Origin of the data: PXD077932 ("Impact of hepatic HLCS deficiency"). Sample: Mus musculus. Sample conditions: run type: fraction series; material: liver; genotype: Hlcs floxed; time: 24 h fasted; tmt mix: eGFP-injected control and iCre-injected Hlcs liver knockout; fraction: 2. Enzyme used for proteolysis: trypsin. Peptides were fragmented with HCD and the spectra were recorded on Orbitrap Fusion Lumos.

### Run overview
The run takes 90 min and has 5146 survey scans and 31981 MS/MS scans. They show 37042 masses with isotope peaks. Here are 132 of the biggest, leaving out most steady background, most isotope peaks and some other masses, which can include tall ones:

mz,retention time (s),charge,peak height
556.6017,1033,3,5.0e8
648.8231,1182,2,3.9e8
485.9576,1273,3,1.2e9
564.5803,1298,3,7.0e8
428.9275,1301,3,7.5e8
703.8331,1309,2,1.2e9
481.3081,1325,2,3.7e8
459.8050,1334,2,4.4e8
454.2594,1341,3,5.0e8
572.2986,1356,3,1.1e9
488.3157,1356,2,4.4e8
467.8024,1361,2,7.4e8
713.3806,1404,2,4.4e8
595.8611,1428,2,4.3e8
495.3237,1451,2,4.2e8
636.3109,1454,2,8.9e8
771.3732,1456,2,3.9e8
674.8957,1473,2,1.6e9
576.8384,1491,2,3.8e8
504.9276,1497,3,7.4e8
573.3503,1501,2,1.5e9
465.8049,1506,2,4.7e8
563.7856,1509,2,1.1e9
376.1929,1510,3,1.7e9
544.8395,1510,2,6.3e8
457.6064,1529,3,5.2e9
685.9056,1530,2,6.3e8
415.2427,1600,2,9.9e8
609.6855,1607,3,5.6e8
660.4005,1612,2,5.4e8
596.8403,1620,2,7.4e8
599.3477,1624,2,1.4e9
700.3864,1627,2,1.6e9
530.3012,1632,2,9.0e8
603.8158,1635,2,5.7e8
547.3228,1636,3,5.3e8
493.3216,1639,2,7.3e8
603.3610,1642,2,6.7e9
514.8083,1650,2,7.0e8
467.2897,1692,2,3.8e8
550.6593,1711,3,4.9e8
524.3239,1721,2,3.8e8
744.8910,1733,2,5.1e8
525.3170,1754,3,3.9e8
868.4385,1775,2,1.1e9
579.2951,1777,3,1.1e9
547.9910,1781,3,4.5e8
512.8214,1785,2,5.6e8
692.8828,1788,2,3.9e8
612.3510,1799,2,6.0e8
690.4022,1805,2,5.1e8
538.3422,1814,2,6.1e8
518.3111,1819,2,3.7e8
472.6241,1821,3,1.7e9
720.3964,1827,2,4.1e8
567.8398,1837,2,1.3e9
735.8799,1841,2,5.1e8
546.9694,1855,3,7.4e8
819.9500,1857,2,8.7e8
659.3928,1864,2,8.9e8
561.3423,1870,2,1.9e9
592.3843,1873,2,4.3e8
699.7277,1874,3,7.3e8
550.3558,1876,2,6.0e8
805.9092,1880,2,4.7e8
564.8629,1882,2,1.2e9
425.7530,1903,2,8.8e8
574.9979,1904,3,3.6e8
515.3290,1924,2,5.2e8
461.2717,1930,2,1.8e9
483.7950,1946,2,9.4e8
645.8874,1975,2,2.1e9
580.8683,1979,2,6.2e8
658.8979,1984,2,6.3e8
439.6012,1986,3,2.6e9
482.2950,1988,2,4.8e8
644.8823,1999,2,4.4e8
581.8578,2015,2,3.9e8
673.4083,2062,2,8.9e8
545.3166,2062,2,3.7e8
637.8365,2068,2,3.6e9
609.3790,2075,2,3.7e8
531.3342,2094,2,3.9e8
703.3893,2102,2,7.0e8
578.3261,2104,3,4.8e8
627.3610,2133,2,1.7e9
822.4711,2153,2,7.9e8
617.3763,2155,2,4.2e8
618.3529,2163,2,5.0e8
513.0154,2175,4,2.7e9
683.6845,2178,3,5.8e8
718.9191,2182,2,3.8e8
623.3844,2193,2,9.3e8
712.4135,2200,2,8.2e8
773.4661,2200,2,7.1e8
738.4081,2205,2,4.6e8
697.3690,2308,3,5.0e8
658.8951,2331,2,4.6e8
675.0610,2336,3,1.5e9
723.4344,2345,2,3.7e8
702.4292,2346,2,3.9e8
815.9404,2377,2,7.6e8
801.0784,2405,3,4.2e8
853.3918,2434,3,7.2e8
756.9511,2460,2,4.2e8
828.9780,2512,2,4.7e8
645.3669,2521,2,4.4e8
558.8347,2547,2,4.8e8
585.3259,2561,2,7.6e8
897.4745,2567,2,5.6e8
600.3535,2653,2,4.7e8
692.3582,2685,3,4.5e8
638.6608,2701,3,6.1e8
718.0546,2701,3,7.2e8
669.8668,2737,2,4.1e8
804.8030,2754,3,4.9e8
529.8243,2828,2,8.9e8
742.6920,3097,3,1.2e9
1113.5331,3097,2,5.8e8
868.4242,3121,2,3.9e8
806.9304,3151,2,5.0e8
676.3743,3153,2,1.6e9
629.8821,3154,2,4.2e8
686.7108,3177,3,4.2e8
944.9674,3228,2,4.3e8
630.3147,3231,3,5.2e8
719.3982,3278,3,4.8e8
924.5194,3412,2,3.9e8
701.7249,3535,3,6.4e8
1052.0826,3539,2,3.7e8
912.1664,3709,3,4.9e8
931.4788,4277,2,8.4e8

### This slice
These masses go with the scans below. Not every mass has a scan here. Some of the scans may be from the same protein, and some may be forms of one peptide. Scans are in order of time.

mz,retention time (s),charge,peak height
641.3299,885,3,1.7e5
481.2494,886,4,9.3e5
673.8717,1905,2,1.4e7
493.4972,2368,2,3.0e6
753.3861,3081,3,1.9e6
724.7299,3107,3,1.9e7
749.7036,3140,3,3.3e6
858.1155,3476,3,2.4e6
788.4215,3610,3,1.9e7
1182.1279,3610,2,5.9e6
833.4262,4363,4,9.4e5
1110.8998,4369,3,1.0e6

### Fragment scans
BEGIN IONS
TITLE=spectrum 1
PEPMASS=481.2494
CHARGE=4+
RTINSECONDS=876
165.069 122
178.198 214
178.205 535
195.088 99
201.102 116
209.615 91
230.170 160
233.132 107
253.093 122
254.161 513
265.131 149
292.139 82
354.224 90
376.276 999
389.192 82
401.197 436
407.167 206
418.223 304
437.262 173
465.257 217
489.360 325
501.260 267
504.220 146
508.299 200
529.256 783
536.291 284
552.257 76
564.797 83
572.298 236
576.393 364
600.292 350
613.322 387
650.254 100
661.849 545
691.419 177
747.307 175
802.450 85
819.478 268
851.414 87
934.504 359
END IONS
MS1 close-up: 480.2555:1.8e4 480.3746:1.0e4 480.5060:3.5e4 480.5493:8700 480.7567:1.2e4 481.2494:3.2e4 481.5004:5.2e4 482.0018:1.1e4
Peak identities: 376.276 is y1 +K(+229.16) | 489.360 is y2 +L | 576.393 is y3 +S | 691.419 is y4 +D | 819.478 is y5 +Q | 934.504 is y6 +D | 536.291 is y7^2+ +H | 564.797 is y8^2+ +G | 613.322 is y9^2+ +P | 661.849 is y10^2+ +P | 254.161 is b2 +RP | 401.197 is b3 +M(+15.99) | 201.102 is b3^2+ | 529.256 is b4 +Q | 265.131 is b4^2+ | 600.292 is b5 +A | 851.414 is b8 +PPG | 552.257 is b10^2+ +HD | 802.450 is y5-17 | 465.257 is b4-64 | 292.139 is b5-17^2+ | 389.192 is b7-17^2+ | 501.260 is a4 | 572.298 is a5 | 195.088 is internal-GH | 253.093 is internal-HD | 407.167 is internal-PGHD | 504.220 is internal-PPGHD | 650.254 is internal-PGHDQD | 230.170 is whole tag
Matches:
* RPM(+15.99)QAPPGHDQDSLK(+229.16) (confidence 95%)
Source protein: Golgi-associated PDZ and coiled-coil motif-containing protein (Gopc, Q8BH60)

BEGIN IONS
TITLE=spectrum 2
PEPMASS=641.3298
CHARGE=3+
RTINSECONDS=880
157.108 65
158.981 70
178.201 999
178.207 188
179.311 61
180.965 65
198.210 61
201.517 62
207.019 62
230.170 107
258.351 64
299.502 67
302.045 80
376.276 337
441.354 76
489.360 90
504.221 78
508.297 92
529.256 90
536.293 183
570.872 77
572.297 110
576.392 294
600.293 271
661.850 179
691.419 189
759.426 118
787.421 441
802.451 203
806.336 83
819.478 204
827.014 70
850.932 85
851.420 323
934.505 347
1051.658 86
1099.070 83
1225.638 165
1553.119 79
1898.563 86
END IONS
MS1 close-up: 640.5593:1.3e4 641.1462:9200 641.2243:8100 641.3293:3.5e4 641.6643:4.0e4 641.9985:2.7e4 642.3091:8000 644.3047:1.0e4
Same neutral mass as scan 1, at another charge and at about the same time. Recurring here: scan 1's b8, y1, y2, y3, y4, y5, y6 and y10^2+.
Peak identities: 376.276 is y1 +K(+229.16) | 489.360 is y2 +L | 576.392 is y3 +S | 691.419 is y4 +D | 819.478 is y5 +Q | 934.505 is y6 +D | 1225.638 is y9 +PGH | 661.850 is y10^2+ +P | 529.256 is b4 | 600.293 is b5 +A | 851.420 is b8 +PPG | 802.451 is y5-17 | 536.293 is b5-64 | 787.421 is b8-64 | 572.297 is a5 | 504.221 is internal-PPGHD | 230.170 is whole tag
Matches:
* RPM(+15.99)QAPPGHDQDSLK(+229.16) (confidence 95%)
Source protein: Golgi-associated PDZ and coiled-coil motif-containing protein (Gopc, Q8BH60)

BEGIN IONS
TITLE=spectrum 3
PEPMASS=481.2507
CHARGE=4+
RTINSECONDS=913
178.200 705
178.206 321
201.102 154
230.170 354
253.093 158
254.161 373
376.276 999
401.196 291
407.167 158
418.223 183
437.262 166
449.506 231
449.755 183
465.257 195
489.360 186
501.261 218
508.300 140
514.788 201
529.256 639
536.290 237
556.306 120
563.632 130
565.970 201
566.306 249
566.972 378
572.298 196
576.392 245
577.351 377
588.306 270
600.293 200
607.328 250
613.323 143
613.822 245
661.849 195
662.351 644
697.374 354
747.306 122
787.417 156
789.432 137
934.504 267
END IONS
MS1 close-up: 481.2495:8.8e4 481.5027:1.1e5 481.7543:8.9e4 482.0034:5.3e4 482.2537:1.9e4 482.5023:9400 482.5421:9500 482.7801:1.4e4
The same precursor as scan 1. Recurring here: scan 1's b5, y1, y2, y3, y6, y7^2+, y9^2+ and y10^2+.
Peak identities: 376.276 is y1 +K(+229.16) | 489.360 is y2 +L | 576.392 is y3 +S | 934.504 is y6 +DQD | 536.290 is y7^2+ +H | 613.323 is y9^2+ +PG | 661.849 is y10^2+ +P | 697.374 is y11^2+ +A | 254.161 is b2 +RP | 401.196 is b3 +M(+15.99) | 201.102 is b3^2+ | 529.256 is b4 +Q | 600.293 is b5 +A | 465.257 is b4-64 | 787.417 is b8-64 | 501.261 is a4 | 572.298 is a5 | 407.167 is internal-PGHD | 230.170 is whole tag
Matches:
* RPM(+15.99)QAPPGHDQDSLK(+229.16) (confidence 95%)
Source protein: Golgi-associated PDZ and coiled-coil motif-containing protein (Gopc, Q8BH60)

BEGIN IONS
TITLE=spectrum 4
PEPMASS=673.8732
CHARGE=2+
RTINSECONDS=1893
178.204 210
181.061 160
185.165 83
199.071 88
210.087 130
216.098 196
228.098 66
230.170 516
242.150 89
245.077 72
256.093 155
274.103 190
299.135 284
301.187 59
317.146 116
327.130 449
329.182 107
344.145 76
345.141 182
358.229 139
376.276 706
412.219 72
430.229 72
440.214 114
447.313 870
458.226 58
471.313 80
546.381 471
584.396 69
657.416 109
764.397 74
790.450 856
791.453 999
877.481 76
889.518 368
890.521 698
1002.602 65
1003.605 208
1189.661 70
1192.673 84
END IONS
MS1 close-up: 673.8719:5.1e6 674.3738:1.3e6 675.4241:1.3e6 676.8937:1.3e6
Peak identities: 376.276 is y1 +K(+229.16) | 447.313 is y2 +A | 546.381 is y3 +V | 790.450 is y5 +DE | 889.518 is y6 +V | 1002.602 is y7 +L | 274.103 is b3 +ESG | 345.141 is b4 +A | 458.226 is b5 +L | 657.416 is y4-18 | 199.071 is b2-18 | 256.093 is b3-18 | 327.130 is b4-18 | 440.214 is b5-18 | 317.146 is a4 | 430.229 is a5 | 216.098 is internal-SGA | 242.150 is internal-GAL | 245.077 is internal-DE | 329.182 is internal-SGAL | 344.145 is internal-VDE | 230.170 is whole tag
Matches:
* ESGALVDEVAK(+229.16) (confidence 99%)
Source protein: Methionine aminopeptidase 2 (Metap2, O08663)

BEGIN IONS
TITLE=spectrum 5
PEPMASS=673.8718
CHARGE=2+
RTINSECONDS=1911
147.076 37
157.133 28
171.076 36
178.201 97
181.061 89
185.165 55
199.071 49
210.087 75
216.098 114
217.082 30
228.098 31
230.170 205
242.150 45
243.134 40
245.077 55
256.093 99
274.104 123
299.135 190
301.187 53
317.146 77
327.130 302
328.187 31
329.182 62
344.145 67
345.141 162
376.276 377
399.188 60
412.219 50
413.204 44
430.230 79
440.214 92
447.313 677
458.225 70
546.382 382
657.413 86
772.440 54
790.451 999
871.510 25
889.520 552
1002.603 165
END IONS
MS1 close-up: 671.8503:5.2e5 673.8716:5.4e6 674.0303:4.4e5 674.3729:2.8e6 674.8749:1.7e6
Same precursor as scan 4 and at about the same time. Recurring here: scan 4's b4, b5, y1, y2, y3, y5, y6 and y7.
Peak identities: 376.276 is y1 +K(+229.16) | 447.313 is y2 +A | 546.382 is y3 +V | 790.451 is y5 +DE | 889.520 is y6 +V | 1002.603 is y7 +L | 217.082 is b2 +ES | 274.104 is b3 +G | 345.141 is b4 +A | 458.225 is b5 +L | 657.413 is y4-18 | 772.440 is y5-18 | 871.510 is y6-18 | 199.071 is b2-18 | 256.093 is b3-18 | 327.130 is b4-18 | 440.214 is b5-18 | 317.146 is a4 | 430.230 is a5 | 216.098 is internal-SGA | 242.150 is internal-GAL | 245.077 is internal-DE | 328.187 is internal-LVD | 329.182 is internal-SGAL | 344.145 is internal-VDE | 230.170 is whole tag
Matches:
* ESGALVDEVAK(+229.16) (confidence 99%)
Source protein: Methionine aminopeptidase 2 (Metap2, O08663)

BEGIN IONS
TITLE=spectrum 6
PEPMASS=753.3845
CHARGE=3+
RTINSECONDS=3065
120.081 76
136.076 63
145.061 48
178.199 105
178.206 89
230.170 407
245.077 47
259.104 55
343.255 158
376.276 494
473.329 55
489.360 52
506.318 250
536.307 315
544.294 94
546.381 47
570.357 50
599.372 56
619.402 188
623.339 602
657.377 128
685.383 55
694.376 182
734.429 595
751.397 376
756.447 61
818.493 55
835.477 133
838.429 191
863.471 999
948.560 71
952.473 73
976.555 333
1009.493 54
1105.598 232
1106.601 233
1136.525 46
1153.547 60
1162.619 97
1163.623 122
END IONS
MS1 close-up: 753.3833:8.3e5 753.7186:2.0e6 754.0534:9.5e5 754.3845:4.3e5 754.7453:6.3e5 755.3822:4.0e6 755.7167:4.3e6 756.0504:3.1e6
Peak identities: 376.276 is y1 +K(+229.16) | 536.307 is y2 +C(+57.02) | 623.339 is y3 +S | 694.376 is y4 +A | 751.397 is y5 +G | 838.429 is y6 +S | 952.473 is y7 +N | 1009.493 is y8 +G | 1153.547 is y10 +GS | 343.255 is b1 +(+229.16)-L | 506.318 is b2 +Y | 619.402 is b3 +L | 734.429 is b4 +D | 863.471 is b5 +E | 976.555 is b6 +L | 1105.598 is b7 +E | 1162.619 is b8 +G | 1136.525 is y10-17 | 835.477 is a5 | 948.560 is a6 | 145.061 is internal-GS | 245.077 is internal-DE | 259.104 is internal-SGN | 136.076 is Imm-Y | 230.170 is whole tag | 1106.601 is b7 13C | 1163.623 is b8 13C
Matches:
* (+229.16)-LYLDELEGSGNSGASC(+57.02)K(+229.16) (confidence 99%)
Source protein: Golgi-associated PDZ and coiled-coil motif-containing protein (Gopc, Q8BH60)

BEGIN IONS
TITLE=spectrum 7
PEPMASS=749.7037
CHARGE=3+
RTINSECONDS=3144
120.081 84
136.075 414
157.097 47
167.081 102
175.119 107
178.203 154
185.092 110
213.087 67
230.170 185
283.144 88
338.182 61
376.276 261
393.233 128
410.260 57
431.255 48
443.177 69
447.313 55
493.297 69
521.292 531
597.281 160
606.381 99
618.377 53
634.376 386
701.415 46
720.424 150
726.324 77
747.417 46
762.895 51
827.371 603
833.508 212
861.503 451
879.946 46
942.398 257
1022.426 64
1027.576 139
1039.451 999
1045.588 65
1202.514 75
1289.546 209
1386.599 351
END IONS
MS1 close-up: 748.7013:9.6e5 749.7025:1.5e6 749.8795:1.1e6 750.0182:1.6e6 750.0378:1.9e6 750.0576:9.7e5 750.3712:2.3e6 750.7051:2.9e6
Peak identities: 175.119 is y1 +R | 338.182 is y2 +Y | 597.281 is y4 +C(+57.02)V | 726.324 is y5 +E | 827.371 is y6 +T | 942.398 is y7 +D | 1039.451 is y8 +P | 1202.514 is y9 +Y | 1289.546 is y10 +S | 1386.599 is y11 +P | 393.233 is b1 +(+229.16)-Y | 521.292 is b2 +Q | 634.376 is b3 +L | 861.503 is b5 +NL | 1045.588 is b7 +PS | 1022.426 is y8-17 | 1027.576 is b7-18 | 493.297 is a2 | 606.381 is a3 | 833.508 is a5 | 157.097 is internal-PS-28 | 167.081 is internal-PS-18 | 185.092 is internal-PS | 213.087 is internal-PD | 443.177 is internal-PDTE | 136.075 is Imm-Y | 230.170 is whole tag
Matches:
* (+229.16)-YQLNLPSYPDTEC(+57.02)VYR (confidence 99%)
Source protein: NAD(P)H-hydrate epimerase (Naxe, Q8K4Z3)

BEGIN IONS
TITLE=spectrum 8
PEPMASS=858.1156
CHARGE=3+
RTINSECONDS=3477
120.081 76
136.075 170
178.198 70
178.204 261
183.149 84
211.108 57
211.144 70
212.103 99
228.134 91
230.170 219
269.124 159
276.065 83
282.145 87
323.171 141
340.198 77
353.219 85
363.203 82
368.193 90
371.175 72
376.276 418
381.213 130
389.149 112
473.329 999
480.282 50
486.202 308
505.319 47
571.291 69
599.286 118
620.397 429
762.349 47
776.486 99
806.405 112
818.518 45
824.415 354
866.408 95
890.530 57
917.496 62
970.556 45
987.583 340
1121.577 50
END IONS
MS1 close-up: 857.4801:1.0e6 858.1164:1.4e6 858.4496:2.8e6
Peak identities: 376.276 is y1 +K(+229.16) | 473.329 is y2 +P | 620.397 is y3 +F | 776.486 is y5 +GV | 890.530 is y6 +N | 987.583 is y7 +P | 228.134 is b2 +VQ | 824.415 is b8 | 970.556 is y7-17 | 211.108 is b2-17 | 806.405 is b8-18 | 183.149 is internal-PI-28 | 211.144 is internal-PI | 212.103 is internal-PN | 269.124 is internal-PNG | 276.065 is internal-C(+57.02)D | 282.145 is internal-PPS | 368.193 is internal-PNGV | 371.175 is internal-PIC(+57.02) | 381.213 is internal-PPSV | 389.149 is internal-IC(+57.02)D | 486.202 is internal-PIC(+57.02)D | 599.286 is internal-PIC(+57.02)DL | 762.349 is internal-PIC(+57.02)DLY | 120.081 is Imm-F | 136.075 is Imm-Y | 230.170 is whole tag
Matches:
* VQTDPPSVPIC(+57.02)DLYPNGVFPK(+229.16) (confidence 90%)
Source protein: Methionine aminopeptidase 2 (Metap2, O08663)

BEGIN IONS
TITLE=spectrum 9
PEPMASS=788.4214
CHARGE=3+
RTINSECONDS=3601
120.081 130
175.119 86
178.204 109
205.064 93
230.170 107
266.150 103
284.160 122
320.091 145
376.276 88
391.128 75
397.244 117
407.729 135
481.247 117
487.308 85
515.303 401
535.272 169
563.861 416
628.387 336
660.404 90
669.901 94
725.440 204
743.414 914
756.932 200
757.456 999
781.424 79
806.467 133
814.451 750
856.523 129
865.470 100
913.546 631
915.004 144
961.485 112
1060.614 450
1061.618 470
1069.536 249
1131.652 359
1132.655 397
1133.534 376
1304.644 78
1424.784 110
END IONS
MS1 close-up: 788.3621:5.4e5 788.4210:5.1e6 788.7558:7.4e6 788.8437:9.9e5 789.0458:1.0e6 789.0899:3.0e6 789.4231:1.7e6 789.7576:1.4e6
Peak identities: 175.119 is y1 +R | 660.404 is y6 | 757.456 is y7 +P | 856.523 is y8 +V | 913.546 is y9 +G | 1060.614 is y10 +F | 1131.652 is y11 +A | 515.303 is b3 +(+229.16)-EGV | 628.387 is b4 +L | 743.414 is b5 +D | 814.451 is b6 +A | 961.485 is b7 +M(+15.99) | 1133.534 is b9 +GD | 1069.536 is b9-64 | 487.308 is a3 | 205.064 is internal-M(+15.99)G | 266.150 is internal-VPS-18 | 284.160 is internal-VPS | 320.091 is internal-M(+15.99)GD | 391.128 is internal-DAM(+15.99)G | 397.244 is internal-PSVI | 120.081 is Imm-F | 230.170 is whole tag | 1061.618 is y10 13C | 1132.655 is y11 13C
Matches:
* (+229.16)-EGVLDAM(+15.99)GDVAFGVPSVIVSR (confidence 99%)
Source protein: Carboxylesterase 1F (Ces1f, Q91WU0)

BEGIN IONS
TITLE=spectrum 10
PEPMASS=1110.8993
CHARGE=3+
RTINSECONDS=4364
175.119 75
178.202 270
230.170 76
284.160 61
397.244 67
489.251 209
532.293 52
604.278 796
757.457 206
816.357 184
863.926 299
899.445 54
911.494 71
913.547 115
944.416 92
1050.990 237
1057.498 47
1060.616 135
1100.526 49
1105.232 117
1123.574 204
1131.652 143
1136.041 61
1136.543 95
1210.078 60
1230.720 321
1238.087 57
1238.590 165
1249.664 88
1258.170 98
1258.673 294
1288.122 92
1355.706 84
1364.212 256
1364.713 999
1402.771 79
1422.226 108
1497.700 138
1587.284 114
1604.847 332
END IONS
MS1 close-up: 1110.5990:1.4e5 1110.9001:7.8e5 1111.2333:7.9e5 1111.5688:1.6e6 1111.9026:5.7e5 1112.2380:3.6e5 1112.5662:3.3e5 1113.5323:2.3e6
Compared with scan 9, this peptide measures about 967.43 Da heavier. Shared peaks include scan 9's y1, y7, y9, y10 and y11.
Peak identities: 175.119 is y1 +R | 757.457 is y7 | 913.547 is y9 +GV | 1060.616 is y10 +F | 1131.652 is y11 +A | 1230.720 is y12 +V | 1402.771 is y14 +GD | 1604.847 is y16 +AM | 1258.170 is y24^2+ | 1364.212 is y26^2+ +PD | 489.251 is b3 +(+229.16)-GSD | 604.278 is b4 +D | 816.357 is b6 +PD | 944.416 is b7 +Q | 1057.498 is b8 +I | 863.926 is b14^2+ | 899.445 is b15^2+ +A | 1050.990 is b18^2+ +MGD | 1100.526 is b19^2+ +V | 1136.041 is b20^2+ +A | 1238.087 is b22^2+ +FG | 1249.664 is y24-17^2+ | 1355.706 is y26-17^2+ | 1105.232 is precursor-17^3+ | 284.160 is internal-VPS | 397.244 is internal-PSVI | 230.170 is whole tag | 1136.543 is b20^2+ 13C | 1238.590 is b22^2+ 13C
Matches:
* (+229.16)-GSDDPDQIREGVLDAMGDVAFGVPSVIVSR (confidence 99%)
Source protein: Carboxylesterase 1F (Ces1f, Q91WU0)

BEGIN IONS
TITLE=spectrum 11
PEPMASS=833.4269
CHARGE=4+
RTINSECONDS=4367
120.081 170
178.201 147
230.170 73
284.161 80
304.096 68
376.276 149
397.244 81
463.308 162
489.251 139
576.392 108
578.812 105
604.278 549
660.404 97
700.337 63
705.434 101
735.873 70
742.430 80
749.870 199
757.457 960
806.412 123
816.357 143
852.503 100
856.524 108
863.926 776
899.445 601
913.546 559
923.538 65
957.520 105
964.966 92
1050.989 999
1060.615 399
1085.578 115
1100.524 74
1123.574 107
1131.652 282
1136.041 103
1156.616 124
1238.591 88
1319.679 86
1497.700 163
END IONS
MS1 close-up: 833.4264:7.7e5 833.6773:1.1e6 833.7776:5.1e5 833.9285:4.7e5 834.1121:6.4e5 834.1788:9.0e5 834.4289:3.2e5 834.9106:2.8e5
The same neutral mass as scan 10, in a different charge state and at about the same time. The peaks in common include that scan's b15^2+, b18^2+, b19^2+, b20^2+, y7, y9, y10 and y11.
Peak identities: 660.404 is y6 | 757.457 is y7 +P | 856.524 is y8 +V | 913.546 is y9 +G | 1060.615 is y10 +F | 1131.652 is y11 +A | 489.251 is b3 +(+229.16)-GSD | 604.278 is b4 +D | 816.357 is b6 +PD | 700.337 is b11^2+ | 749.870 is b12^2+ +V | 806.412 is b13^2+ +L | 863.926 is b14^2+ +D | 899.445 is b15^2+ +A | 964.966 is b16^2+ +M | 1050.989 is b18^2+ +GD | 1100.524 is b19^2+ +V | 1136.041 is b20^2+ +A | 957.520 is y19-18^2+ | 284.161 is internal-VPS | 304.096 is internal-MGD | 397.244 is internal-PSVI | 120.081 is Imm-F | 230.170 is whole tag
Matches:
* (+229.16)-GSDDPDQIREGVLDAMGDVAFGVPSVIVSR (confidence 99%)
Source protein: Carboxylesterase 1F (Ces1f, Q91WU0)
Probably mixed in: (+229.16)-GIVDQSQQAYQEAFEISK(+229.16)/3 at m/z 833.78, with 376.276 is y1 | 463.308 is y2 | 576.392 is y3 | 705.434 is y4 | 742.430 is b5 | 852.503 is y5 | 923.538 is y6 | 1085.578 is b8 | 1156.616 is b9 | 1319.679 is b10

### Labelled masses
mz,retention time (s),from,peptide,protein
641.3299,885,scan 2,RPM(+15.99)QAPPGHDQDSLK(+229.16),Gopc
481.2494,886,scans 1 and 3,RPM(+15.99)QAPPGHDQDSLK(+229.16),Gopc
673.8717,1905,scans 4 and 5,ESGALVDEVAK(+229.16),Metap2
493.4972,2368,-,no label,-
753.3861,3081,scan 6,(+229.16)-LYLDELEGSGNSGASC(+57.02)K(+229.16),Gopc
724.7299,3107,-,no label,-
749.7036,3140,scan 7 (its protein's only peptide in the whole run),(+229.16)-YQLNLPSYPDTEC(+57.02)VYR,Naxe (rests on one peptide)
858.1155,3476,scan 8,VQTDPPSVPIC(+57.02)DLYPNGVFPK(+229.16),Metap2
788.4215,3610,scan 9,(+229.16)-EGVLDAM(+15.99)GDVAFGVPSVIVSR,Ces1f
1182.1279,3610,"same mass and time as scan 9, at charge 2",(+229.16)-EGVLDAM(+15.99)GDVAFGVPSVIVSR,Ces1f
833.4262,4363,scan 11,(+229.16)-GSDDPDQIREGVLDAMGDVAFGVPSVIVSR,Ces1f
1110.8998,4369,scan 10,(+229.16)-GSDDPDQIREGVLDAMGDVAFGVPSVIVSR,Ces1f

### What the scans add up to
- Scans 1, 2, 3 and 6: 2 peptides of Golgi-associated PDZ and coiled-coil motif-containing protein (Gopc, Q8BH60). These scans cover residues 265-279 and 394-410 of its 463 residues.
- Scans 4, 5 and 8: 2 peptides of Methionine aminopeptidase 2 (Metap2, O08663). These scans cover residues 59-69 and 111-131 of its 478 residues.
- Scans 9, 10 and 11: 2 peptides of Carboxylesterase 1F (Ces1f, Q91WU0). These scans cover residues 404-433 of its 561 residues.